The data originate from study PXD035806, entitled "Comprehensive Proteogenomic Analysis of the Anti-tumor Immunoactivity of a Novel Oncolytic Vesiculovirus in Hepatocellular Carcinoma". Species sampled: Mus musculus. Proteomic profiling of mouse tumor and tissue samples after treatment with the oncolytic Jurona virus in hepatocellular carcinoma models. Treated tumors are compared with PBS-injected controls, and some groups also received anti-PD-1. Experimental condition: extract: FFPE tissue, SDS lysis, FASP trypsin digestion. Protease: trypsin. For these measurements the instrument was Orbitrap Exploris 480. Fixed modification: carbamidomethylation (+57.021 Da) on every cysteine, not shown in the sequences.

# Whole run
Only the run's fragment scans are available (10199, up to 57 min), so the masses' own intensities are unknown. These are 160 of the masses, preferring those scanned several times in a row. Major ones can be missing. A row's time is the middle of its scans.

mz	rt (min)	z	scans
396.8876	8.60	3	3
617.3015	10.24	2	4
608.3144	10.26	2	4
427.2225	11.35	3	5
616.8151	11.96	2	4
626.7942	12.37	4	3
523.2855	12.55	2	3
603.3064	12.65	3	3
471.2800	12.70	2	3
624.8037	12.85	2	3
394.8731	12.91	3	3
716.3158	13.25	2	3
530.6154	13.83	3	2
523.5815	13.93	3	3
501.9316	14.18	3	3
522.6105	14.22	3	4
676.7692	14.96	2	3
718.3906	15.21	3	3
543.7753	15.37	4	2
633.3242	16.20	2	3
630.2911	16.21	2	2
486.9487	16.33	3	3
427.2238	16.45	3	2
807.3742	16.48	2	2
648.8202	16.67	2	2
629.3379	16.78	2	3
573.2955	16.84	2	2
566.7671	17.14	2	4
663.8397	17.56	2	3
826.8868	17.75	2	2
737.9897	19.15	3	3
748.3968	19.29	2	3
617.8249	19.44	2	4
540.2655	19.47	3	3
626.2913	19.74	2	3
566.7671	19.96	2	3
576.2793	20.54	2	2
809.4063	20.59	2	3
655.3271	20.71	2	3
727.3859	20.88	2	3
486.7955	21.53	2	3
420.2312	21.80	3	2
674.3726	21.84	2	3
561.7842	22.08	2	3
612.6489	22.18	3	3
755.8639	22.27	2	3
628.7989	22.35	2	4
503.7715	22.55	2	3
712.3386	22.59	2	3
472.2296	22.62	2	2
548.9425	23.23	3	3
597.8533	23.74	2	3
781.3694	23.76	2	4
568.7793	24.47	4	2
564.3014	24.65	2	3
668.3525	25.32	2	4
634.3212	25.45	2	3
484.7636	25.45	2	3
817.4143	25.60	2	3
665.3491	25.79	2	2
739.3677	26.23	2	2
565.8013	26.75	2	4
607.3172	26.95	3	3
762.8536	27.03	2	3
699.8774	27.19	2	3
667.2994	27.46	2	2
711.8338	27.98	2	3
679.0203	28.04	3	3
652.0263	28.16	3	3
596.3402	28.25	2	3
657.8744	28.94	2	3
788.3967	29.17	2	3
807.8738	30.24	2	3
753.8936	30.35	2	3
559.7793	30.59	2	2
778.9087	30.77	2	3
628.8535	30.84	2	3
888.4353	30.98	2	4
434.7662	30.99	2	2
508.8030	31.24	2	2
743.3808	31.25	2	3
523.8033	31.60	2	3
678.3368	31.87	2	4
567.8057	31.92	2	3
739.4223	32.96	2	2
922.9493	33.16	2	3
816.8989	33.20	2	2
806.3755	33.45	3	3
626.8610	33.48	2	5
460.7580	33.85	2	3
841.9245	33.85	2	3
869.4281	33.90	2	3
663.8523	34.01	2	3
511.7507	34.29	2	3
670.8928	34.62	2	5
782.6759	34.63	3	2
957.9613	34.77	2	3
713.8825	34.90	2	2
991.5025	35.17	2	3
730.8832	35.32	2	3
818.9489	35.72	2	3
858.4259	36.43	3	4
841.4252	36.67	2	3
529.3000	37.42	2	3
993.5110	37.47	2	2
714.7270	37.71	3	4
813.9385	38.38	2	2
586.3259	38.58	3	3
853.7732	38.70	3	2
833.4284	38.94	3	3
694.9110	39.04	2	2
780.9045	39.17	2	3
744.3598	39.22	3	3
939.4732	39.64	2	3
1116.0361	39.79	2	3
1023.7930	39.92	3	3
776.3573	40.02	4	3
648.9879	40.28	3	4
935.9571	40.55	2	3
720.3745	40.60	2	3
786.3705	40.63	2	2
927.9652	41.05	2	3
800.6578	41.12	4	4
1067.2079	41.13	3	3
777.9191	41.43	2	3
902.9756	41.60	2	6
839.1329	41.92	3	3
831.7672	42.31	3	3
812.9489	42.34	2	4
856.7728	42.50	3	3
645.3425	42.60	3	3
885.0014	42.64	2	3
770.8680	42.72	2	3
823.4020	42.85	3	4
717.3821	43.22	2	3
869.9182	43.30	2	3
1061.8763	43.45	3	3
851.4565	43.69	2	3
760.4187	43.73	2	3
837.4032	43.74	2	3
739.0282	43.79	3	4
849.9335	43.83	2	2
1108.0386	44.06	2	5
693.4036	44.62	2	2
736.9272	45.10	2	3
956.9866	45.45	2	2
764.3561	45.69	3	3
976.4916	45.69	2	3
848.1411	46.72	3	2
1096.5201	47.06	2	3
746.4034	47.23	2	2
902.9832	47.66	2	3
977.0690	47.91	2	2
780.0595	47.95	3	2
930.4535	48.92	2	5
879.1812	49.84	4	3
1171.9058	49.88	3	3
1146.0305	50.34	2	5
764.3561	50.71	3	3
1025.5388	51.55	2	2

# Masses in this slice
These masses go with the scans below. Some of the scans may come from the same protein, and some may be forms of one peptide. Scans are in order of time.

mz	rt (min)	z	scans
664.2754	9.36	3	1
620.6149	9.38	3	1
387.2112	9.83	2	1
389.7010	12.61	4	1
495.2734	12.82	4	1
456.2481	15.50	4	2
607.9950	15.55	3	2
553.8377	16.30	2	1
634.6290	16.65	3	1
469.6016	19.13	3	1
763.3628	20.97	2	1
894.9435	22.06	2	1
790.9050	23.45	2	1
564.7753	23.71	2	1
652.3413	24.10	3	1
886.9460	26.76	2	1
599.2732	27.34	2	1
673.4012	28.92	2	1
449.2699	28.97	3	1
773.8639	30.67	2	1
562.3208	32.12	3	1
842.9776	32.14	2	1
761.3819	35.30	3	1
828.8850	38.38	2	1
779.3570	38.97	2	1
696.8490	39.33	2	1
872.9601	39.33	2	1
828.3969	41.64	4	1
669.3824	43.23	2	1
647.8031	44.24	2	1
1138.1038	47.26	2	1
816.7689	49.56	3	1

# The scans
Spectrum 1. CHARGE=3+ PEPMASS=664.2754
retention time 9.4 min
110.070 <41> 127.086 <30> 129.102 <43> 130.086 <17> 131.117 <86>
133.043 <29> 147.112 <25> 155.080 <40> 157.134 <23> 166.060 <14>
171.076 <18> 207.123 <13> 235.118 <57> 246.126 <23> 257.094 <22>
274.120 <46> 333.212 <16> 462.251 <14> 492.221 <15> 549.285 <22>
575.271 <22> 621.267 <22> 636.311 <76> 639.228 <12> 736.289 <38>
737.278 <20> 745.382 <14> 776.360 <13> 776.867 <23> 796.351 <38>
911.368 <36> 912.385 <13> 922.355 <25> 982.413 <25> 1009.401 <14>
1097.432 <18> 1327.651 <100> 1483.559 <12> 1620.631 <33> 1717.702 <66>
ID: LCPHEQEDADCSSESVK (confidence 0.99)
Protein: Macrophage scavenger receptor types I and II (Msr1, P30204)
Identified fragments:
  636.31 y(6)+
  1717.70 y(15)+
  235.12 int(PH)
  274.12 b(2)+
  129.10 y(1)-H2O+
  110.07 imm(H)
  796.35 y(7)+
  736.29 int(PHEQED)
  911.37 y(8)+
  1620.63 y(14)+
  133.04 imm(C(cam))
  982.41 y(9)+
  147.11 y(1)+
  246.13 a(2)+
  549.29 y(5)+
  1097.43 y(10)+
  130.09 y(1)-NH3+
  333.21 y(3)+
  492.22 int(PHEQ)
  462.25 y(4)+
  1009.40 b(8)+
  207.12 int(PH-CO)
  1483.56 y(13)+

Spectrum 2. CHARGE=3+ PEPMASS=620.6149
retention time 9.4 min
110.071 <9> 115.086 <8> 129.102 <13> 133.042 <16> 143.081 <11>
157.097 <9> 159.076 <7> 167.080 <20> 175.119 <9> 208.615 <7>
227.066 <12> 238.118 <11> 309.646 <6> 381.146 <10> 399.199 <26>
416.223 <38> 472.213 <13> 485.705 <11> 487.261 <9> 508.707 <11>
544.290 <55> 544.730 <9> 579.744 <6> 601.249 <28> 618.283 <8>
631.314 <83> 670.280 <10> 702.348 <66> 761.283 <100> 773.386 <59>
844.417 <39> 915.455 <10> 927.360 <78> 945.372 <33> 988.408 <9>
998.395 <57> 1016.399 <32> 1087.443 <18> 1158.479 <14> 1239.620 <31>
ID: RAEDECPSAAAASGAPGSR (confidence 0.99)
Protein: PRKC apoptosis WT1 regulator protein (Pawr, Q925B0)
Identified fragments:
  761.28 b(6)+
  631.31 y(7)+
  927.36 b(8)-H2O+
  702.35 y(8)+
  773.39 y(9)+
  998.40 b(9)-H2O+
  844.42 y(10)+
  416.22 y(4)+
  945.37 b(8)+
  1016.40 b(9)+
  601.25 b(5)+
  399.20 y(4)-NH3+
  1087.44 b(10)+
  133.04 imm(C(cam))
  1158.48 b(11)+
  472.21 b(4)+
  143.08 int(AA)
  508.71 b(9)++
  381.15 b(6)++
  915.46 y(11)+
  175.12 y(1)+
  487.26 y(5)+
  988.41 a(9)+
  115.09 int(AA-CO)
  208.62 y(4)++
  159.08 int(SA)
  579.74 b(11)++

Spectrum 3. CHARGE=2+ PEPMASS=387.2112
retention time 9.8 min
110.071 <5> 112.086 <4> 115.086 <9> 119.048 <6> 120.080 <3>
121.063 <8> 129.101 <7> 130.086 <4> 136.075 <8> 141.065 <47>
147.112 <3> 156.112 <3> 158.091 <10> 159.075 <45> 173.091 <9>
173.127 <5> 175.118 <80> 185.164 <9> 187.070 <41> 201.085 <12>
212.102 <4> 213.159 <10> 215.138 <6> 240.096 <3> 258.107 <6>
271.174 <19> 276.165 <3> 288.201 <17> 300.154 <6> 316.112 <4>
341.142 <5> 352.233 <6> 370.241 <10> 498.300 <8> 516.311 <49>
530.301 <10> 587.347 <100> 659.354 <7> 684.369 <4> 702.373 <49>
ID: ADAEVLR (confidence 0.99)
Protein: Annexin A5 (Anxa5, P48036)
Identified fragments:
  587.35 y(5)+
  175.12 y(1)+
  702.37 y(6)+
  516.31 y(4)+
  159.08 a(2)+
  187.07 b(2)+
  271.17 y(2)-NH3+
  288.20 y(2)+
  201.09 int(AE)
  158.09 y(1)-NH3+
  370.24 y(3)-NH3+
  213.16 int(VL)
  185.16 int(VL-CO)
  173.09 int(AE-CO)
  498.30 y(4)-H2O+
  300.15 int(AEV)
  258.11 b(3)+
  112.09 imm(R-NH3)
  684.37 y(6)-H2O+
  316.11 int(DAE)
  240.10 b(3)-H2O+

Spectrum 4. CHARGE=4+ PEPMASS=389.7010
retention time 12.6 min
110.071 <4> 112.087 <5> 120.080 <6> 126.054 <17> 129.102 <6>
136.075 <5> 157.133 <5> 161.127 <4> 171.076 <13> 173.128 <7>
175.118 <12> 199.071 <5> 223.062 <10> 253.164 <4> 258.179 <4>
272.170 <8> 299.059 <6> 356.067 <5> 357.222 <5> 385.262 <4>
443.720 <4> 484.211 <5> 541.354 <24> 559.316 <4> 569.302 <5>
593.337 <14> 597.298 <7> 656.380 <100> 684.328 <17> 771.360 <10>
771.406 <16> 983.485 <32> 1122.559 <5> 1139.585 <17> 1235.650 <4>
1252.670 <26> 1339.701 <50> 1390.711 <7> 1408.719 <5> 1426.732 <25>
ID: ESSLRPDDDRIPR (confidence 0.99)
Protein: Eukaryotic translation initiation factor 3 subunit A (Eif3a, P23116)
Identified fragments:
  656.38 y(5)+
  1339.70 y(11)+
  983.49 y(8)+
  1252.67 y(10)+
  1426.73 y(12)+
  541.35 y(4)+
  1139.59 y(9)+
  771.41 y(6)+
  175.12 y(1)+
  272.17 y(2)+
  1122.56 y(9)-NH3+
  484.21 int(RPDD)
  357.22 int(SLR)
  1408.72 y(12)-H2O+
  199.07 b(2)-H2O+
  112.09 imm(R-NH3)
  443.72 y(7)++
  1235.65 y(10)-NH3+

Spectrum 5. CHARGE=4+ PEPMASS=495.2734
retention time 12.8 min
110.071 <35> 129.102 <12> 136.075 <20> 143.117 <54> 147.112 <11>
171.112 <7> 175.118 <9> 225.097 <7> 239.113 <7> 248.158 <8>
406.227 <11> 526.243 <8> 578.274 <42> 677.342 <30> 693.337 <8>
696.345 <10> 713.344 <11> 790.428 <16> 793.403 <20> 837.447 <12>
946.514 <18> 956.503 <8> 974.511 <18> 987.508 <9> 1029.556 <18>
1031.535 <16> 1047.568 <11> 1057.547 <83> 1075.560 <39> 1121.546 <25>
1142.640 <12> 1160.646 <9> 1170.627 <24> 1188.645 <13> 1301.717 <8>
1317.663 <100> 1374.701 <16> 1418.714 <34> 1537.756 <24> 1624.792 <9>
ID: RVLEHTTHTLLVGDSATK (confidence 0.99)
Protein: N(4)-(beta-N-acetylglucosaminyl)-L-asparaginase (Aga, Q64191)
Identified fragments:
  1057.55 b(9)-H2O+
  578.27 y(6)+
  1075.56 b(9)+
  110.07 imm(H)
  677.34 y(7)+
  1170.63 b(10)-H2O+
  946.51 a(8)+
  974.51 b(8)+
  790.43 y(8)+
  1188.65 b(10)+
  129.10 y(1)-H2O+
  837.45 b(7)+
  147.11 y(1)+
  1047.57 a(9)+
  406.23 y(4)+
  1160.65 a(10)+
  248.16 y(2)+
  1301.72 b(11)+
  956.50 b(8)-H2O+
  239.11 int(HT)

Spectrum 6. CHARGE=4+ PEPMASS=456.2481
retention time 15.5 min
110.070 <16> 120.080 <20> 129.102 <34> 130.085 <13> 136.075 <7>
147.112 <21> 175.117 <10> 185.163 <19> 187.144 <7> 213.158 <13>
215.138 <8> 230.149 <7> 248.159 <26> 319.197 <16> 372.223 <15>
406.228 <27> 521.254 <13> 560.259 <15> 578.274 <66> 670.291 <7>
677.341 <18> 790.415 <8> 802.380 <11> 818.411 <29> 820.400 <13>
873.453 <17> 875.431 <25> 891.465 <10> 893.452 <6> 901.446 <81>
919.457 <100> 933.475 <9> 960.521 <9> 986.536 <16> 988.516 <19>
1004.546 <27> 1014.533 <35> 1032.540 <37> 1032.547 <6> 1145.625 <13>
Against scan 5, this peptide measures about 156.10 Da lighter. Recurring here: that scan's y(1)+, y(2)+, y(4)+, y(6)+ and y(7)+. Moved by the same mass: that scan's b(8)+ to 818.41 (b(7)+ here), b(9)+ to 919.46 (b(8)+ here), b(10)+ to 1032.55 (b(9)+ here), b(11)+ to 1145.63 (b(10)+ here).
ID: VLEHTTHTLLVGDSATK (confidence 0.99)
Protein: N(4)-(beta-N-acetylglucosaminyl)-L-asparaginase (Aga, Q64191)
Identified fragments:
  919.46 b(8)+
  901.45 b(8)-H2O+
  578.27 y(6)+
  1014.53 b(9)-H2O+
  129.10 y(1)-H2O+
  818.41 b(7)+
  1004.55 y(10)+
  406.23 y(4)+
  248.16 y(2)+
  147.11 y(1)+
  185.16 a(2)+
  677.34 y(7)+
  986.54 y(10)-H2O+
  319.20 y(3)+
  110.07 imm(H)
  560.26 y(6)-H2O+
  521.25 y(5)+
  130.09 y(1)-NH3+
  1145.63 b(10)+
  213.16 b(2)+
  891.47 a(8)+
  790.42 a(7)+
  215.14 int(TL)
  230.15 y(2)-H2O+
  187.14 int(TL-CO)
  1032.55 b(9)+

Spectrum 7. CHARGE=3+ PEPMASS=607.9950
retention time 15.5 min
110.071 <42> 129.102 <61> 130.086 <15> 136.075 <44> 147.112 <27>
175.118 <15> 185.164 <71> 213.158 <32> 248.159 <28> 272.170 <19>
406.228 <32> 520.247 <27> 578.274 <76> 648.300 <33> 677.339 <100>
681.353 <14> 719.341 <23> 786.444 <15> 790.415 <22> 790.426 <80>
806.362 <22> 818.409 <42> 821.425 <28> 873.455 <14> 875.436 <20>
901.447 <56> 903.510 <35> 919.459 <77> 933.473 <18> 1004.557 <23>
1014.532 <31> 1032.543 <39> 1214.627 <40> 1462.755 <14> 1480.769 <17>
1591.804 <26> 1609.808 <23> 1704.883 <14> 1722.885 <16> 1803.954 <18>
The same neutral mass as scan 6, at another charge and at about the same time. Recurring here: scan 6's b(8)+, b(9)+, y(1)+, y(2)+, y(4)+, y(6)+, y(7)+ and y(10)+.
ID: VLEHTTHTLLVGDSATK (confidence 0.99)
Protein: N(4)-(beta-N-acetylglucosaminyl)-L-asparaginase (Aga, Q64191)
Identified fragments:
  677.34 y(7)+
  790.43 y(8)+
  919.46 b(8)+
  578.27 y(6)+
  185.16 a(2)+
  129.10 y(1)-H2O+
  901.45 b(8)-H2O+
  110.07 imm(H)
  818.41 b(7)+
  1032.54 b(9)+
  903.51 y(9)+
  406.23 y(4)+
  213.16 b(2)+
  1014.53 b(9)-H2O+
  248.16 y(2)+
  147.11 y(1)+
  1591.80 y(15)-H2O+
  1609.81 y(15)+
  1004.56 y(10)+
  790.42 a(7)+
  1480.77 y(14)+
  1722.89 y(16)+
  130.09 y(1)-NH3+
  1462.76 y(14)-H2O+
  1704.88 y(16)-H2O+
  681.35 b(6)+

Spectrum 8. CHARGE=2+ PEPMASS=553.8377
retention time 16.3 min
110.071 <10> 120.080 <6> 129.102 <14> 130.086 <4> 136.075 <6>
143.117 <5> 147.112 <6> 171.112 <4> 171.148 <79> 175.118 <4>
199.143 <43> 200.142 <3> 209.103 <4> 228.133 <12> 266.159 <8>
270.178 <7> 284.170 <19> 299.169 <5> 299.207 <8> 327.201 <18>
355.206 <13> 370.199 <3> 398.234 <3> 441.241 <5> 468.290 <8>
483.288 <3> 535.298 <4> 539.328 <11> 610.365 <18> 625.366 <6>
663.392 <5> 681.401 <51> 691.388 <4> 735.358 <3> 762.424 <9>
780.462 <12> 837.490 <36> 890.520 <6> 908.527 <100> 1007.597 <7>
ID: VVAGVAAALAHK (confidence 0.99)
Protein: Beta-globin (Hbb-bs, A8DUK4)
Identified fragments:
  908.53 y(10)+
  171.15 a(2)+
  681.40 y(7)+
  199.14 b(2)+
  837.49 y(9)+
  284.17 y(2)+
  610.37 y(6)+
  327.20 b(4)+
  129.10 y(1)-H2O+
  355.21 y(3)+
  228.13 int(VAG)
  780.46 y(8)+
  539.33 y(5)+
  110.07 imm(H)
  468.29 y(4)+
  266.16 y(2)-H2O+
  299.21 a(4)+
  1007.60 y(11)+
  270.18 b(3)+
  147.11 y(1)+
  143.12 int(VA-CO)
  299.17 int(AGVA)
  209.10 int(AH)
  171.11 int(VA)
  130.09 y(1)-NH3+

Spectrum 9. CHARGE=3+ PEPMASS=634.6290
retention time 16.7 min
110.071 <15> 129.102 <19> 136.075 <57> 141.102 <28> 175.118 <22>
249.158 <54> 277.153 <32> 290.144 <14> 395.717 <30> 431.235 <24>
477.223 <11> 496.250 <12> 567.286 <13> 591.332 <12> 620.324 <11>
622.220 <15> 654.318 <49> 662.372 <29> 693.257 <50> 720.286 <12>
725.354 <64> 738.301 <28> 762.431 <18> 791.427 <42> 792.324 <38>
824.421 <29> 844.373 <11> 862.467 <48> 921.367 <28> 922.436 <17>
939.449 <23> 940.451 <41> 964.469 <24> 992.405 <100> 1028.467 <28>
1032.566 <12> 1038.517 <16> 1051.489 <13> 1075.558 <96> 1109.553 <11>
ID: EHEVQDIESSQDTGLSK (confidence 0.90)
Protein: Z-DNA-binding protein 1 (Zbp1, Q9QY24)
Identified fragments:
  738.30 b(6)+
  129.10 y(1)-H2O+
  922.44 y(9)+
  110.07 imm(H)
  1051.49 y(10)+
  720.29 b(6)-H2O+
  620.32 y(6)+
Likely also present: RPLHSAQAVDVASASSFR [z=3] - y(1)+ 175.12, y(4)+ 496.25, y(5)+ 567.29, b(5)+ 591.33, y(6)+ 654.32, b(6)+ 662.37, y(7)+ 725.35, y(8)+ 824.42, y(9)+ 939.45, y(10)+ 1038.52, b(10)+ 1075.56, y(11)+ 1109.55

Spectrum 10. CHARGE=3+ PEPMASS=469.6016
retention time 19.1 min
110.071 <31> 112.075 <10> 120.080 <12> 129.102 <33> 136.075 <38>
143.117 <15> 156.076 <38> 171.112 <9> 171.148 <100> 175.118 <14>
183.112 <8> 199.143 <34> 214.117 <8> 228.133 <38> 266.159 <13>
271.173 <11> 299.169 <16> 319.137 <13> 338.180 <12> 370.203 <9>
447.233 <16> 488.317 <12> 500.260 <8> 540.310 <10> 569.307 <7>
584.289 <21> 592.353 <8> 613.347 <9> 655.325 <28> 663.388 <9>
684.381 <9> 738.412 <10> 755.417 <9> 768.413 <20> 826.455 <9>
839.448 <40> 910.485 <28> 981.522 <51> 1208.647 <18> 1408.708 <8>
Against scan 8, the neutral mass is about 300.12 Da heavier. The peaks in common include that scan's b(2)+. Shifted by that mass: scan 8's y(1)+ to 447.23 (y(3)+ here), y(2)+ to 584.29 (y(4)+ here), y(3)+ to 655.33 (y(5)+ here), y(4)+ to 768.41 (y(6)+ here), y(5)+ to 839.45 (y(7)+ here).
ID: VVAGVAAALAHKYH (confidence 0.99)
Protein: Beta-globin (Hbb-bs, A8DUK4)
Identified fragments:
  171.15 a(2)+
  981.52 y(9)+
  839.45 y(7)+
  136.08 imm(Y)
  156.08 y(1)+
  228.13 int(VAG)
  199.14 b(2)+
  110.07 imm(H)
  910.49 y(8)+
  655.33 y(5)+
  584.29 y(4)+
  768.41 y(6)+
  1208.65 y(12)+
  299.17 int(AGVA)
  447.23 y(3)+
  143.12 int(VA-CO)
  319.14 y(2)+
  266.16 int(HK)
  171.11 int(VA)
  214.12 int(AAA)
  500.26 int(AHKY)
  569.31 y(11)++

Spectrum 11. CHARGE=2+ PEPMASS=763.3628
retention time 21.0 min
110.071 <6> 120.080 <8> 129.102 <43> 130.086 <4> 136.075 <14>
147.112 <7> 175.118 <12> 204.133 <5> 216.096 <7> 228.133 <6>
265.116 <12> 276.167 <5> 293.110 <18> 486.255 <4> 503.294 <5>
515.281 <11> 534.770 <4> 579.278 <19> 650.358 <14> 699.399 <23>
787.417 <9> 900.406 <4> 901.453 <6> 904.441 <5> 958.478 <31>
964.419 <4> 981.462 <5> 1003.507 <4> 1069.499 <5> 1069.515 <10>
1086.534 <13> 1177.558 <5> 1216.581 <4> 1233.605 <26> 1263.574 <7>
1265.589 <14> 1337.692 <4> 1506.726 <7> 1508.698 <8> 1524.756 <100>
ID: YEFQGNHFQVTR (confidence 0.99)
Protein: Dipeptidyl peptidase 3 (Dpp3, Q99KK7)
Identified fragments:
  958.48 y(8)+
  1233.61 y(10)+
  293.11 b(2)+
  136.08 imm(Y)
  650.36 y(5)+
  1086.53 y(9)+
  265.12 a(2)+
  175.12 y(1)+
  1069.52 y(9)-NH3+
  787.42 y(6)+
  120.08 imm(F)
  901.45 y(7)+
  110.07 imm(H)
  503.29 y(4)+
  276.17 y(2)+
  534.77 y(9)-H2O++
  1216.58 y(10)-NH3+

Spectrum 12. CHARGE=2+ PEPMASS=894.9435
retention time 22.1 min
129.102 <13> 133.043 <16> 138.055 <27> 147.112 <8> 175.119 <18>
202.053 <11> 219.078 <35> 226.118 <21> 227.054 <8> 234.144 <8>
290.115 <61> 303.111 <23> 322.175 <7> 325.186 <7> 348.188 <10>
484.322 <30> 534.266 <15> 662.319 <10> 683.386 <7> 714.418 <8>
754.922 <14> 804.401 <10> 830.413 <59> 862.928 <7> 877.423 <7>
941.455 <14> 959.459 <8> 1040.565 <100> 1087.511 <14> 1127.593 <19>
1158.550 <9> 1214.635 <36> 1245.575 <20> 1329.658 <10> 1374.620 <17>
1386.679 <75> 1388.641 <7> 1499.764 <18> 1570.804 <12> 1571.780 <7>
ID: AM(+15.99)ALGDSSPQTTEPVLR (confidence 0.99)
Protein: Z-DNA-binding protein 1 (Zbp1, Q9QY24)
Identified fragments:
  1040.57 y(9)+
  1386.68 y(13)+
  290.12 b(3)+
  1214.64 y(11)+
  219.08 b(2)+
  484.32 y(4)+
  226.12 b(3)-CH4SO+
  1127.59 y(10)+
  175.12 y(1)+
  1499.76 y(14)+
  1570.80 y(15)+
  1329.66 y(12)+
  714.42 y(6)+

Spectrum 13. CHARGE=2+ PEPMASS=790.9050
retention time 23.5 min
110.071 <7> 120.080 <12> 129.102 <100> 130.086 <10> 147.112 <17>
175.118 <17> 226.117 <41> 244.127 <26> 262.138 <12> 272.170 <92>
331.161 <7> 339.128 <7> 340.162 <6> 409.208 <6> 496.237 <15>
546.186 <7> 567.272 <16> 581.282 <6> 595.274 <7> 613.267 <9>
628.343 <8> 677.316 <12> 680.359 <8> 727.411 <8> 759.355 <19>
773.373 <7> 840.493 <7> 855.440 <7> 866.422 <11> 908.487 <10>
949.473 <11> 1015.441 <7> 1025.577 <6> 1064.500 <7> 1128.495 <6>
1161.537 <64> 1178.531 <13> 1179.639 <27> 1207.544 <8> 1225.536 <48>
ID: ETGNPGGQLVLAGDPR (confidence 0.99)
Protein: Putative helicase MOV-10 (Mov10, P23249)
Identified fragments:
  272.17 y(2)+
  1179.64 y(12)+
  175.12 y(1)+
  613.27 b(7)+
  628.34 y(6)+
  727.41 y(7)+
  840.49 y(8)+
  340.16 int(PGGQ)
  1025.58 y(10)+

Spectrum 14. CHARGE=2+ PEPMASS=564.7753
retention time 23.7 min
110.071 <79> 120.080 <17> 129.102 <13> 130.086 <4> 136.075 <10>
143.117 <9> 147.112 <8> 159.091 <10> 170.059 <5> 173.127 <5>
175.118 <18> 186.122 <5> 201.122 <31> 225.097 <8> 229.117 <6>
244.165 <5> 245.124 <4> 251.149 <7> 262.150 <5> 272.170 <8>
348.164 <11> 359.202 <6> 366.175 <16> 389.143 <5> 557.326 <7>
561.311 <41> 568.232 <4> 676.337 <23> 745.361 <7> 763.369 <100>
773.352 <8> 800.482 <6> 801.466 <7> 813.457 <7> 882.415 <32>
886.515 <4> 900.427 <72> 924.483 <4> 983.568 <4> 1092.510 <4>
ID: DLHSDWLSR (confidence 0.99)
Protein: N(4)-(beta-N-acetylglucosaminyl)-L-asparaginase (Aga, Q64191)
Identified fragments:
  763.37 y(6)+
  110.07 imm(H)
  900.43 y(7)+
  561.31 y(4)+
  882.42 y(7)-H2O+
  201.12 a(2)+
  676.34 y(5)+
  175.12 y(1)+
  366.18 b(3)+
  348.16 b(3)-H2O+
  159.09 imm(W)
  225.10 int(HS)
  745.36 y(6)-H2O+
  251.15 int(LH)
  229.12 b(2)+
  262.15 y(2)+
  389.14 int(SDW)
  568.23 b(5)+
  245.12 y(2)-NH3+

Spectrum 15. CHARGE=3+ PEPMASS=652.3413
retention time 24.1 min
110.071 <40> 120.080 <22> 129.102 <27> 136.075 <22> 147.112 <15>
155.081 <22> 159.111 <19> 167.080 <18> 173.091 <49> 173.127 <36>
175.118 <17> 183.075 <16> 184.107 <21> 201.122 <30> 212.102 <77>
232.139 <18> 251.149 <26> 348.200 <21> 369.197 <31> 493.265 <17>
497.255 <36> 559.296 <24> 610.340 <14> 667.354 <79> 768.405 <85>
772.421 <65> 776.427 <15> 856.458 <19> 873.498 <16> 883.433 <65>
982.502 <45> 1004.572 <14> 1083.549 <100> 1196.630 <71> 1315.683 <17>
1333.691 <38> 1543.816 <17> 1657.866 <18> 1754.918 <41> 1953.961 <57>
ID: EAPNPIHLTVDTGLQHGR (confidence 0.99)
Protein: Eukaryotic translation initiation factor 3 subunit F (Eif3f, Q9DCH4)
Identified fragments:
  1083.55 y(10)+
  768.41 y(7)+
  667.35 y(6)+
  212.10 int(PN)
  1196.63 y(11)+
  883.43 y(8)+
  772.42 y(14)++
  173.09 a(2)+
  982.50 y(9)+
  1754.92 y(16)+
  110.07 imm(H)
  1333.69 y(12)+
  497.26 y(4)+
  173.13 int(TV-CO)
  369.20 y(3)+
  201.12 int(TV)
  251.15 int(IH)
  559.30 int(PNPIH)
  184.11 int(PN-CO)
  348.20 int(PIH)
  1657.87 y(15)+
  232.14 y(2)+
  1315.68 y(12)-H2O+
  175.12 y(1)+
  1543.82 y(14)+
  183.08 b(2)-H2O+
  610.34 y(5)+

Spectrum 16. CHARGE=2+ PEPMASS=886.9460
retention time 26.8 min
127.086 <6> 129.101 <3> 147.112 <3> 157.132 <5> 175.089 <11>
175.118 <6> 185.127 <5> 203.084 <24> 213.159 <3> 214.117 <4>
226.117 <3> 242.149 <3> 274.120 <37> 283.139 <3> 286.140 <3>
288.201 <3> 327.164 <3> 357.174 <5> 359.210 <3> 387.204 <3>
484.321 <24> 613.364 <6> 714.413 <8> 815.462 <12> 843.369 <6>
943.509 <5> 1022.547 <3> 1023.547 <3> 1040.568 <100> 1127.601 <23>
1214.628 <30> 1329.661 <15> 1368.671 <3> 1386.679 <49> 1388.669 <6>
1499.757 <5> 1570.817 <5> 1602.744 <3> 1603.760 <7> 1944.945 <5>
Against scan 12, this peptide measures about 15.99 Da lighter. The peaks in common include scan 12's y(4)+, y(6)+, y(9)+, y(10)+, y(11)+, y(12)+, y(13)+ and y(14)+. Moved by the same mass: that scan's b(2)+ to 203.08, b(3)+ to 274.12.
ID: AMALGDSSPQTTEPVLR (confidence 0.99)
Protein: Z-DNA-binding protein 1 (Zbp1, Q9QY24)
Identified fragments:
  1040.57 y(9)+
  1386.68 y(13)+
  274.12 b(3)+
  1214.63 y(11)+
  484.32 y(4)+
  203.08 b(2)+
  1127.60 y(10)+
  1329.66 y(12)+
  815.46 y(7)+
  175.09 a(2)+
  714.41 y(6)+
  613.36 y(5)+
  175.12 y(1)+
  357.17 int(ALGD)
  943.51 y(8)+
  1499.76 y(14)+
  185.13 int(AL)
  157.13 int(AL-CO)
  288.20 y(2)+
  242.15 int(ALG)
  387.20 b(4)+
  1023.55 y(9)-NH3+
  1368.67 y(13)-H2O+
  226.12 int(PQ)
  359.21 a(4)+
  1022.55 y(9)-H2O+
  286.14 int(LGD)
  213.16 int(VL)
  327.16 int(PQT)

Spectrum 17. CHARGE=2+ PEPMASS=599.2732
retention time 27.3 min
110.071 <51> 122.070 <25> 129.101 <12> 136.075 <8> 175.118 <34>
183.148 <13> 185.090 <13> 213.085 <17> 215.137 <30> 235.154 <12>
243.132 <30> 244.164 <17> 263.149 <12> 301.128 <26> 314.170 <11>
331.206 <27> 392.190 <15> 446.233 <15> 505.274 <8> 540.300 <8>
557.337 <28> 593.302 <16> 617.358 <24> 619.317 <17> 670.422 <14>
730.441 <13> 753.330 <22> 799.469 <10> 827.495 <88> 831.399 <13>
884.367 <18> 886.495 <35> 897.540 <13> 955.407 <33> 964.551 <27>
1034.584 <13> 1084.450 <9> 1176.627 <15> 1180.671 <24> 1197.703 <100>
ID: LEAMCFDGVR (confidence 0.99)
Protein: Eukaryotic translation initiation factor 1A (Eif1a, Q60872)
Identified fragments:
  175.12 y(1)+
  955.41 y(8)+
  215.14 a(2)+
  243.13 b(2)+
  331.21 y(3)+
  753.33 y(6)+
  884.37 y(7)+
  593.30 y(5)+
  446.23 y(4)+
  314.17 b(3)+
  1084.45 y(9)+

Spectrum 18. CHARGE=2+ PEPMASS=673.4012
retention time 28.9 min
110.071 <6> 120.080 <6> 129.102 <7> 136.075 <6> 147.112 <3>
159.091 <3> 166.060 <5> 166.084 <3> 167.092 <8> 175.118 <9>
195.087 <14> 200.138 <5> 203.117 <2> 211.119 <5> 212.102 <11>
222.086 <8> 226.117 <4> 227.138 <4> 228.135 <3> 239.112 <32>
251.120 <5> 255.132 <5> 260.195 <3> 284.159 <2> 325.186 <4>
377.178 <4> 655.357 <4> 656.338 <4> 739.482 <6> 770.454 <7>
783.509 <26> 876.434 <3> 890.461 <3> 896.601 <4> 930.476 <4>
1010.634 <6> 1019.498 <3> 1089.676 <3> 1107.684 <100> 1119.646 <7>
ID: THPNLPVSVILR (confidence 0.90)
Protein: Alpha-fetoprotein (Afp, P02772)
Identified fragments:
  1107.68 y(10)+
  239.11 b(2)+
  783.51 y(7)+
  212.10 int(PN)
  175.12 y(1)+
  110.07 imm(H)
  1010.63 y(9)+
  211.12 a(2)+
  200.14 int(NL-CO)
  325.19 int(PNL)
  896.60 y(8)+
  1089.68 y(10)-H2O+
  228.14 int(NL)
  284.16 int(PVS)

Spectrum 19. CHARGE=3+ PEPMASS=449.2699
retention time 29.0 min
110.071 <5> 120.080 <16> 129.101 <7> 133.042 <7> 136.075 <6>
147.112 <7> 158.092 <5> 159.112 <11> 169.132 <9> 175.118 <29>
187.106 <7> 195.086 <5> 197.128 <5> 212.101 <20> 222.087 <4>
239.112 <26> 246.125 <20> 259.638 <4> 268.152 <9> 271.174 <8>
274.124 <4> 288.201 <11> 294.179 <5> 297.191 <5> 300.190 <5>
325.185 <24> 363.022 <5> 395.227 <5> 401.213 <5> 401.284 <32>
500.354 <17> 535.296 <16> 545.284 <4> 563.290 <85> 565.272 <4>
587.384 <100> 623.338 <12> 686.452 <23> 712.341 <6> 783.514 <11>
ID: THPNLPVSVILR (confidence 0.99)
Protein: Alpha-fetoprotein (Afp, P02772)
Identified fragments:
  587.38 y(5)+
  563.29 b(5)+
  401.28 y(3)+
  175.12 y(1)+
  239.11 b(2)+
  325.19 int(PNL)
  686.45 y(6)+
  212.10 int(PN)
  500.35 y(4)+
  535.30 a(5)+
  159.11 int(VS-CO)
  288.20 y(2)+
  169.13 int(PV-CO)
  271.17 y(2)-NH3+
  187.11 int(VS)
  197.13 int(PV)
  110.07 imm(H)
  300.19 int(SVI)
  158.09 y(1)-NH3+
  545.28 b(5)-H2O+

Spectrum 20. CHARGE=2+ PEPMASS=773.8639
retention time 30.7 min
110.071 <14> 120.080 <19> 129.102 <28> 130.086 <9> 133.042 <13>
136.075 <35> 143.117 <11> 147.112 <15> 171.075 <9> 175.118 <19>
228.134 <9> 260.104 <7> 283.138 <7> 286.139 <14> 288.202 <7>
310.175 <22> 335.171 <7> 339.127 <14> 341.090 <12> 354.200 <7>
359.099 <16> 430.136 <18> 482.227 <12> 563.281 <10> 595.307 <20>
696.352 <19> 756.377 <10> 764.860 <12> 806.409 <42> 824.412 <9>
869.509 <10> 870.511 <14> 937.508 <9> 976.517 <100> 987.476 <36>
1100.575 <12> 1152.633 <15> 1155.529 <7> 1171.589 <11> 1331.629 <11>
ID: QSCALYQTLGDYK (confidence 0.99)
Protein: Alpha-fetoprotein (Afp, P02772)
Identified fragments:
  806.41 y(7)-H2O+
  987.48 y(8)+
  136.08 imm(Y)
  129.10 y(1)-H2O+
  310.18 y(2)+
  595.31 y(5)+
  696.35 y(6)+
  430.14 b(4)-NH3+
  359.10 b(3)-NH3+
  147.11 y(1)+
  286.14 int(LGD)
  133.04 imm(C(cam))
  482.23 y(4)+
  764.86 parent-H2O++
  1100.58 y(9)+
  1331.63 y(11)+
  1171.59 y(10)+
  824.41 y(7)+
  130.09 y(1)-NH3+

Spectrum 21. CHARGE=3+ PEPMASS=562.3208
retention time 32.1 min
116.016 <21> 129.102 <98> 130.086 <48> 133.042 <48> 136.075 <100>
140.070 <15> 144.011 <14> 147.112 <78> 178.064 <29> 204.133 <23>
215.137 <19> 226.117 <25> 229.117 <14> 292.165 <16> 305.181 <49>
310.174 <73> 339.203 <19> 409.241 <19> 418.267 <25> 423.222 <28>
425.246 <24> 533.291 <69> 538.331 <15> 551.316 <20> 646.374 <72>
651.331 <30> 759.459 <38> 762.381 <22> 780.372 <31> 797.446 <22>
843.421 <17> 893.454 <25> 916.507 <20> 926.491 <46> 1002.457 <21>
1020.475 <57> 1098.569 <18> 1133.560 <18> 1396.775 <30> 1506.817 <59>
ID: KAPQLTSAELIDLTGK (confidence 0.99)
Protein: Alpha-fetoprotein (Afp, P02772)
Identified fragments:
  129.10 y(1)-H2O+
  147.11 y(1)+
  646.37 y(6)+
  533.29 y(5)+
  305.18 y(3)+
  130.09 y(1)-NH3+
  926.49 b(9)+
  759.46 y(7)+
  418.27 y(4)+
  425.25 b(4)+
  204.13 y(2)+
  797.45 b(8)+
  339.20 int(PQL)
  538.33 b(5)+
Likely also present: ETLEEVFEK [z=2] - y(3)+ 423.22, y(5)+ 651.33, y(6)+ 780.37, y(7)+ 893.45

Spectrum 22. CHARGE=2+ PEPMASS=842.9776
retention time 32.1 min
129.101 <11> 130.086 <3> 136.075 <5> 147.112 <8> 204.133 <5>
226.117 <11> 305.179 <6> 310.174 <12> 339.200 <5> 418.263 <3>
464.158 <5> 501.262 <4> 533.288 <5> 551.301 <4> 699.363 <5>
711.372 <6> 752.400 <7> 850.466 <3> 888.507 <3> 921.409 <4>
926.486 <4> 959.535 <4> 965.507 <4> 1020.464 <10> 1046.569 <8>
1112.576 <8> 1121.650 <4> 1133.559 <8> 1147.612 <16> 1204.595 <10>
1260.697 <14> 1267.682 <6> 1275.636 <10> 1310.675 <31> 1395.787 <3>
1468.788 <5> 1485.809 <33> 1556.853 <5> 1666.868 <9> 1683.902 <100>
Same neutral mass as scan 21, at another charge and at about the same time. The peaks in common include that scan's b(9)+, y(1)+, y(2)+, y(3)+, y(4)+ and y(5)+.
ID: KAPQLTSAELIDLTGK (confidence 0.99)
Protein: Alpha-fetoprotein (Afp, P02772)
Identified fragments:
  1485.81 y(14)+
  1147.61 y(11)+
  1260.70 y(12)+
  129.10 y(1)-H2O+
  147.11 y(1)+
  1046.57 y(10)+
  305.18 y(3)+
  1267.68 b(12)+
  533.29 y(5)+
  1556.85 y(15)+
  204.13 y(2)+
  339.20 int(PQL)
  1468.79 y(14)-NH3+
  926.49 b(9)+
  959.54 y(9)+
  418.26 y(4)+
  130.09 y(1)-NH3+
  888.51 y(8)+

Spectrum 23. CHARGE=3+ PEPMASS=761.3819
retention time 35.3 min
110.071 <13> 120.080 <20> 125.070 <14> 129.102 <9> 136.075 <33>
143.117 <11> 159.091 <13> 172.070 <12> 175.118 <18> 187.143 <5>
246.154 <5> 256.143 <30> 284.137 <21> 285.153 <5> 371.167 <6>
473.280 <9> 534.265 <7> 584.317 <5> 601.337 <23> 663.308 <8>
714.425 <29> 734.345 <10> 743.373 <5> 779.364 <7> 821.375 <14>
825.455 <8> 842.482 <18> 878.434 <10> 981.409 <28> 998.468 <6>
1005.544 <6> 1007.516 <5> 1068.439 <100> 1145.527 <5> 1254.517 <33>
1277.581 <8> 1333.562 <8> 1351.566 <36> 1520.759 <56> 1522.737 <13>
ID: GNLASVHSYSFNYQIQNLAR (confidence 0.90)
Protein: Proteoglycan 3 (Prg3, Q9JL95)
Identified fragments:
  136.08 imm(Y)
  714.43 y(6)+
  601.34 y(5)+
  120.08 imm(F)
  842.48 y(7)+
  175.12 y(1)+
  110.07 imm(H)
  172.07 b(2)+
  473.28 y(4)+
  825.46 y(7)-NH3+
  1277.58 b(12)+
  998.47 b(10)-H2O+
  1005.54 y(8)+
  584.32 y(5)-NH3+
  285.15 b(3)+
  246.15 y(2)+
  1145.53 b(11)-H2O+

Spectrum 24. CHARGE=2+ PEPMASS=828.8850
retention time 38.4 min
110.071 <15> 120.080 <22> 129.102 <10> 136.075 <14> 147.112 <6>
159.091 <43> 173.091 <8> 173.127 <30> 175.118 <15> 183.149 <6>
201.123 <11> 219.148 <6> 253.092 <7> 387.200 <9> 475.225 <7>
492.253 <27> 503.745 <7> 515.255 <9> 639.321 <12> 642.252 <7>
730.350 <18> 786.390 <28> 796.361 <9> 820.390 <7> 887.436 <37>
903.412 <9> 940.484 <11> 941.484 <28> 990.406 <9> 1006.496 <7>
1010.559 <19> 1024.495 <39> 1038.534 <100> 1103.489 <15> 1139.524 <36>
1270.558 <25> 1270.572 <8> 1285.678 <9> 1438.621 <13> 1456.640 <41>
ID: TVWMDHTFFPGYR (confidence 0.99)
Protein: Xanthine dehydrogenase/oxidase (Xdh, Q00519)
Identified fragments:
  159.09 imm(W)
  1456.64 y(11)+
  1024.50 y(8)+
  887.44 y(7)+
  1139.52 y(9)+
  173.13 a(2)+
  786.39 y(6)+
  492.25 y(4)+
  120.08 imm(F)
  175.12 y(1)+
  110.07 imm(H)
  136.08 imm(Y)
  1438.62 y(11)-H2O+
  639.32 y(5)+
  201.12 b(2)+
  387.20 b(3)+
  1270.57 y(10)+
  253.09 int(DH)
  475.23 y(4)-NH3+
  503.75 y(8)-H2O++

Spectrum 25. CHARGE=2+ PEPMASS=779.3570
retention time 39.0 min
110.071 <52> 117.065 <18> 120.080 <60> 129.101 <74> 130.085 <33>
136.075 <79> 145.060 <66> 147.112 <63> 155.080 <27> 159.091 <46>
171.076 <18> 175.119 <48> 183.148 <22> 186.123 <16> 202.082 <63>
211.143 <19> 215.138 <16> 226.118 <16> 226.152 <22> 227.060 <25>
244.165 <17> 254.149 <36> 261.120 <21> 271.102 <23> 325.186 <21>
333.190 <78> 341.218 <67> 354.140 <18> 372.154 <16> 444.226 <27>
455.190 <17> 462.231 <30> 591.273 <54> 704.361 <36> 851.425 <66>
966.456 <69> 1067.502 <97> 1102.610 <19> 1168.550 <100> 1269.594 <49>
ID: SGGSTTTDFLEEWK (confidence 0.99)
Protein: PRKC apoptosis WT1 regulator protein (Pawr, Q925B0)
Identified fragments:
  1168.55 y(9)+
  1067.50 y(8)+
  333.19 y(2)+
  129.10 y(1)-H2O+
  966.46 y(7)+
  851.43 y(6)+
  145.06 b(2)+
  202.08 b(3)+
  147.11 y(1)+
  120.08 imm(F)
  591.27 y(4)+
  1269.59 y(10)+
  159.09 imm(W)
  704.36 y(5)+
  130.09 y(1)-NH3+
  462.23 y(3)+
  444.23 y(3)-H2O+
  271.10 b(4)-H2O+
  117.07 a(2)+
  372.15 b(5)-H2O+

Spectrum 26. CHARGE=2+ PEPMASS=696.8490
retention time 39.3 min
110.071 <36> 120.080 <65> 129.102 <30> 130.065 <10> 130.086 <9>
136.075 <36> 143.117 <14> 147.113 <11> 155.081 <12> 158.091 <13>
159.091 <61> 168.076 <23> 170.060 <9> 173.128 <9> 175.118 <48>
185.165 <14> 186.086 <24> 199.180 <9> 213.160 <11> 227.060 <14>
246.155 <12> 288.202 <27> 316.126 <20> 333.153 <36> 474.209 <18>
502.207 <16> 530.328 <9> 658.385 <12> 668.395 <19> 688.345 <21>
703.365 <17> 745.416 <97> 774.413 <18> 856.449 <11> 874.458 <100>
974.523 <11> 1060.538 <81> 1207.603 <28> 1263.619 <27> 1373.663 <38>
ID: QGFWESQLELR (confidence 0.99)
Protein: Thromboxane-A synthase (Tbxas1, P36423)
Identified fragments:
  874.46 y(7)+
  745.42 y(6)+
  1060.54 y(8)+
  120.08 imm(F)
  159.09 imm(W)
  175.12 y(1)+
  333.15 b(3)+
  1207.60 y(9)+
  288.20 y(2)+
  186.09 b(2)+
  168.08 b(2)-H2O+
  316.13 b(3)-NH3+
  502.21 b(4)-NH3+
  158.09 a(2)+
  658.39 y(5)+
  856.45 y(7)-H2O+
  530.33 y(4)+

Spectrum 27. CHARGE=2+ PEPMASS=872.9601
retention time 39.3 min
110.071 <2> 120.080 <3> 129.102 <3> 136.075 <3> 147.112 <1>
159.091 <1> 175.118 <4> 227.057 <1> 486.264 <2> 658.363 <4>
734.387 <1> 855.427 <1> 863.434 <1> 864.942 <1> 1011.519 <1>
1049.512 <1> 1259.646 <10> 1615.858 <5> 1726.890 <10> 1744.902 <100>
ID: ESLRPLWEQVQGFR (confidence 0.90)
Protein: Lysosomal thioesterase PPT2 (Ppt2, O35448)
Identified fragments:
  1744.90 parent+
  1259.65 y(10)+
  1615.86 y(13)+
  175.12 y(1)+
  120.08 imm(F)
  486.26 b(4)+
  1049.51 y(8)+
  1011.52 b(8)+
  863.43 y(7)+
  734.39 y(6)+
  159.09 imm(W)

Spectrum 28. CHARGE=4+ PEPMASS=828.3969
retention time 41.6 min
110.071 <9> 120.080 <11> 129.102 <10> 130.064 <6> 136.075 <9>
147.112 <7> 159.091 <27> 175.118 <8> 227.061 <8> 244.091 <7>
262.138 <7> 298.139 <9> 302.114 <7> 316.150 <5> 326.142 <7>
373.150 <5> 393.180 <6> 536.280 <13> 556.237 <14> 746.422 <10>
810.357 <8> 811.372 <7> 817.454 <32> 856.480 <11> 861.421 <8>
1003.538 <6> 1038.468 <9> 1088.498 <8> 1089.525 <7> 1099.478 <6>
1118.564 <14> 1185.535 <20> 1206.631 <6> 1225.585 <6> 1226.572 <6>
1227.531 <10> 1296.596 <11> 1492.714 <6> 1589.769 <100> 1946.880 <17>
ID: TSHPLPLAWDASAQDMPPVAHGAQYIYMDK (confidence 0.99)
Protein: Z-DNA-binding protein 1 (Zbp1, Q9QY24)
Identified fragments:
  1589.77 y(14)+
  817.45 b(8)+
  159.09 imm(W)
  1946.88 y(17)-NH3+
  1118.56 b(10)+
  556.24 y(4)+
  536.28 b(5)+
  1296.60 y(11)+
  129.10 y(1)-H2O+
  746.42 b(7)+
  136.08 imm(Y)
  110.07 imm(H)
  1088.50 y(9)+
  244.09 int(QD)
  147.11 y(1)+
  326.14 b(3)+
  262.14 y(2)+
  302.11 int(WD)
  1492.71 y(13)+
  1225.59 y(10)+
  1003.54 b(9)+
  393.18 y(3)+
  373.15 int(AWD)

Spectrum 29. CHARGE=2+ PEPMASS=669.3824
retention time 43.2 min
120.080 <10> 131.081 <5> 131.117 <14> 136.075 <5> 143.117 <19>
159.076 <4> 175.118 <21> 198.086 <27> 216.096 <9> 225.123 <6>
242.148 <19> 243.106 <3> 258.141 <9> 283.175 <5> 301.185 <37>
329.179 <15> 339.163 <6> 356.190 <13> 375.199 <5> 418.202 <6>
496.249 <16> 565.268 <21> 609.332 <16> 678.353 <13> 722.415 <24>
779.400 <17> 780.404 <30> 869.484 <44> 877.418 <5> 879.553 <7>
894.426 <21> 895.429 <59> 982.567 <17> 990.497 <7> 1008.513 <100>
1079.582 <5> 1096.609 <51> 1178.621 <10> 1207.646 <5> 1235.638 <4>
ID: LQNLFLIGYTR (confidence 0.99)
Protein: Alpha-fetoprotein (Afp, P02772)
Identified fragments:
  1096.61 y(9)+
  869.48 y(7)+
  722.42 y(6)+
  175.12 y(1)+
  242.15 b(2)+
  982.57 y(8)+
  609.33 y(5)+
  496.25 y(4)+
  356.19 b(3)+
  120.08 imm(F)
  225.12 b(2)-NH3+
  339.16 b(3)-NH3+
  375.20 int(NLF)
  1207.65 y(10)-NH3+
  136.08 imm(Y)
  1079.58 y(9)-NH3+
Likely also present: ASGIIDTLFQDR [z=2] - b(2)+ 159.08, b(3)+ 216.10, b(4)+ 329.18, y(3)+ 418.20, y(4)+ 565.27, y(5)+ 678.35, y(6)+ 779.40, y(7)+ 894.43

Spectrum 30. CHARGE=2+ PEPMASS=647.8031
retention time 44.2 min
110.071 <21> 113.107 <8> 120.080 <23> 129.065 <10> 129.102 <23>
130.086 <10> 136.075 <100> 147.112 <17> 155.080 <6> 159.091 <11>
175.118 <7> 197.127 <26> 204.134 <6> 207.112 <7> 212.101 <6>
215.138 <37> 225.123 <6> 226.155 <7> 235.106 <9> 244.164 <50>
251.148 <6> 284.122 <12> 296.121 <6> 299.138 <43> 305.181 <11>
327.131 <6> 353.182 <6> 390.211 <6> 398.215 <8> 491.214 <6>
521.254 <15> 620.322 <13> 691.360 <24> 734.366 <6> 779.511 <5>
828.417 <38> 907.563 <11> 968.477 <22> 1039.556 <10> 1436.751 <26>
ID: YYSFFDLDPK (confidence 0.90)
Protein: Fermitin family homolog 3 (Fermt3, Q8K1B8)
Identified fragments:
  136.08 imm(Y)
  244.16 y(2)+
  299.14 a(2)+
  120.08 imm(F)
  129.10 y(1)-H2O+
  968.48 y(8)+
  147.11 y(1)+
  130.09 y(1)-NH3+
  235.11 int(SF)
  207.11 int(SF-CO)
  226.16 y(2)-H2O+
  491.21 int(FDLD)
  327.13 b(2)+
  734.37 y(6)+

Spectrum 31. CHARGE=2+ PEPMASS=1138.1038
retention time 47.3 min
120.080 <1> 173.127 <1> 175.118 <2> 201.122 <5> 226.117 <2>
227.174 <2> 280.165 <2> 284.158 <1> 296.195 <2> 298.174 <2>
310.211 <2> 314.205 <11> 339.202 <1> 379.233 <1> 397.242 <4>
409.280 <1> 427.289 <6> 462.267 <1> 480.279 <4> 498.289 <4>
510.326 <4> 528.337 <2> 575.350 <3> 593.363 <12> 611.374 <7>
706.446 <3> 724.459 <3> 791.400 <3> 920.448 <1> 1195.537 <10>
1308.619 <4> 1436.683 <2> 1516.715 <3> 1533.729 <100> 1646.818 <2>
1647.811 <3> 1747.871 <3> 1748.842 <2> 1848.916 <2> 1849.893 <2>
ID: SLLLTTIPQIGSMEWSETLR (confidence 0.99)
Protein: S-methyl-5'-thioadenosine phosphorylase (Mtap, Q9CQ65)
Identified fragments:
  1533.73 y(13)+
  314.21 b(3)+
  1195.54 y(10)+
  611.37 b(6)-H2O+
  427.29 b(4)+
  201.12 b(2)+
  1308.62 y(11)+
  510.33 b(5)-H2O+
  1516.72 y(13)-NH3+
  791.40 y(6)+
  1647.81 y(14)+ isotope
  724.46 b(7)-H2O+
  1747.87 y(15)+
  1646.82 y(14)+
  296.20 b(3)-H2O+
  226.12 int(PQ)
  1848.92 y(16)+
  227.17 int(LL)
  175.12 y(1)+
  1436.68 y(12)+
  528.34 b(5)+
  173.13 a(2)+
  339.20 int(IPQ)
  920.45 y(7)+
  409.28 b(4)-H2O+

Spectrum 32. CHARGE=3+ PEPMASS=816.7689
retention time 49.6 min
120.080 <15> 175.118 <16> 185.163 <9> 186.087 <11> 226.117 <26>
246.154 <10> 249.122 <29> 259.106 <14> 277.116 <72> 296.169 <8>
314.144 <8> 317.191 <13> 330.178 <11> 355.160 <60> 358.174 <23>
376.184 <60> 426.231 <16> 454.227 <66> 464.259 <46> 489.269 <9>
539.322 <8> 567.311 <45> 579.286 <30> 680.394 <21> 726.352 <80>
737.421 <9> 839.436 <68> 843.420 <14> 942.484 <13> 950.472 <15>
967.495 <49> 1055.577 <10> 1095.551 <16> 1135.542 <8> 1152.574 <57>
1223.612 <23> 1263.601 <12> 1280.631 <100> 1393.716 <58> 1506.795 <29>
ID: EFVIPQEVILGAGQQLFDFAAR (confidence 0.99)
Protein: Hexokinase-3 (Hk3, Q3TRM8)
Identified fragments:
  1280.63 y(12)+
  726.35 y(6)+
  277.12 b(2)+
  839.44 y(7)+
  454.23 int(PQEV)
  355.16 int(PQE)
  376.18 b(3)+
  1393.72 y(13)+
  1152.57 y(10)+
  967.50 y(8)+
  464.26 y(4)+
  567.31 int(PQEVI)
  579.29 y(5)+
  249.12 a(2)+
  1506.80 y(14)+
  226.12 int(PQ)
  358.17 b(3)-H2O+
  1223.61 y(11)+
  680.39 int(PQEVIL)
  1095.55 y(9)+
  175.12 y(1)+
  950.47 y(8)-NH3+
  120.08 imm(F)
  843.42 b(7)+
  259.11 b(2)-H2O+
  942.48 b(8)+
  317.19 y(3)+
  1263.60 y(12)-NH3+
  186.09 int(GQ)
  1055.58 b(9)+
  246.15 y(2)+
  489.27 b(4)+
  314.14 int(GQQ)
  1135.54 y(10)-NH3+

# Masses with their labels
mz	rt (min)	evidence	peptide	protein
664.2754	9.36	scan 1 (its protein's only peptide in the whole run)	LCPHEQEDADCSSESVK	Msr1 (rests on one peptide)
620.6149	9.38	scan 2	RAEDECPSAAAASGAPGSR	Pawr
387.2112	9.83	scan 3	ADAEVLR	Anxa5
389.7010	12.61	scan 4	ESSLRPDDDRIPR	Eif3a
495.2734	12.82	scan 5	RVLEHTTHTLLVGDSATK	Aga
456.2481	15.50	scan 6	VLEHTTHTLLVGDSATK	Aga
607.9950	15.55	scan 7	VLEHTTHTLLVGDSATK	Aga
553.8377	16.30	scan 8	VVAGVAAALAHK	Hbb-bs
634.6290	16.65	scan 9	EHEVQDIESSQDTGLSK	Zbp1
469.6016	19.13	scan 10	VVAGVAAALAHKYH	Hbb-bs
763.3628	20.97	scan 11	YEFQGNHFQVTR	Dpp3
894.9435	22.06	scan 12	AM(+15.99)ALGDSSPQTTEPVLR	Zbp1
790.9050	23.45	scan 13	ETGNPGGQLVLAGDPR	Mov10
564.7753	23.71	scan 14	DLHSDWLSR	Aga
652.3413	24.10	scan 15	EAPNPIHLTVDTGLQHGR	Eif3f
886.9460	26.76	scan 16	AMALGDSSPQTTEPVLR	Zbp1
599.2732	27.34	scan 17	LEAMCFDGVR	Eif1a
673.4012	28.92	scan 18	THPNLPVSVILR	Afp
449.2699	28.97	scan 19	THPNLPVSVILR	Afp
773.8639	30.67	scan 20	QSCALYQTLGDYK	Afp
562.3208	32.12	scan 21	KAPQLTSAELIDLTGK	Afp
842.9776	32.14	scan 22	KAPQLTSAELIDLTGK	Afp
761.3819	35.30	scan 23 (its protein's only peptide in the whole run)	GNLASVHSYSFNYQIQNLAR	Prg3 (rests on one peptide)
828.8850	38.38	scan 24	TVWMDHTFFPGYR	Xdh
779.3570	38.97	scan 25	SGGSTTTDFLEEWK	Pawr
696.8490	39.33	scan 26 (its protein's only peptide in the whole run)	QGFWESQLELR	Tbxas1 (rests on one peptide)
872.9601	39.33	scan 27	ESLRPLWEQVQGFR	Ppt2
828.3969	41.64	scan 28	TSHPLPLAWDASAQDMPPVAHGAQYIYMDK	Zbp1
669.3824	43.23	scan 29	LQNLFLIGYTR	Afp
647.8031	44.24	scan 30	YYSFFDLDPK	Fermt3
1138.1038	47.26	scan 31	SLLLTTIPQIGSMEWSETLR	Mtap
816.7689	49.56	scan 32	EFVIPQEVILGAGQQLFDFAAR	Hk3

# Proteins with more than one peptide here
- Scans 2 and 25: 2 peptides of PRKC apoptosis WT1 regulator protein (Pawr, Q925B0). These scans cover residues 8-21 and 99-117 of its 333 residues.
- Scans 5, 6, 7 and 14: 3 peptides of N(4)-(beta-N-acetylglucosaminyl)-L-asparaginase (Aga, Q64191). These scans cover residues 117-134 and 153-161 of its 346 residues.
- Scans 8 and 10: 2 peptides of Beta-globin (Hbb-bs, A8DUK4). These scans cover residues 134-147 of its 147 residues.
- Scans 9, 12, 16 and 28: 3 peptides of Z-DNA-binding protein 1 (Zbp1, Q9QY24). These scans cover residues 213-242 and 377-410 of its 411 residues.
- Scans 18, 19, 20, 21, 22 and 29: 4 peptides of Alpha-fetoprotein (Afp, P02772). These scans cover residues 357-368 and 410-449 of its 605 residues.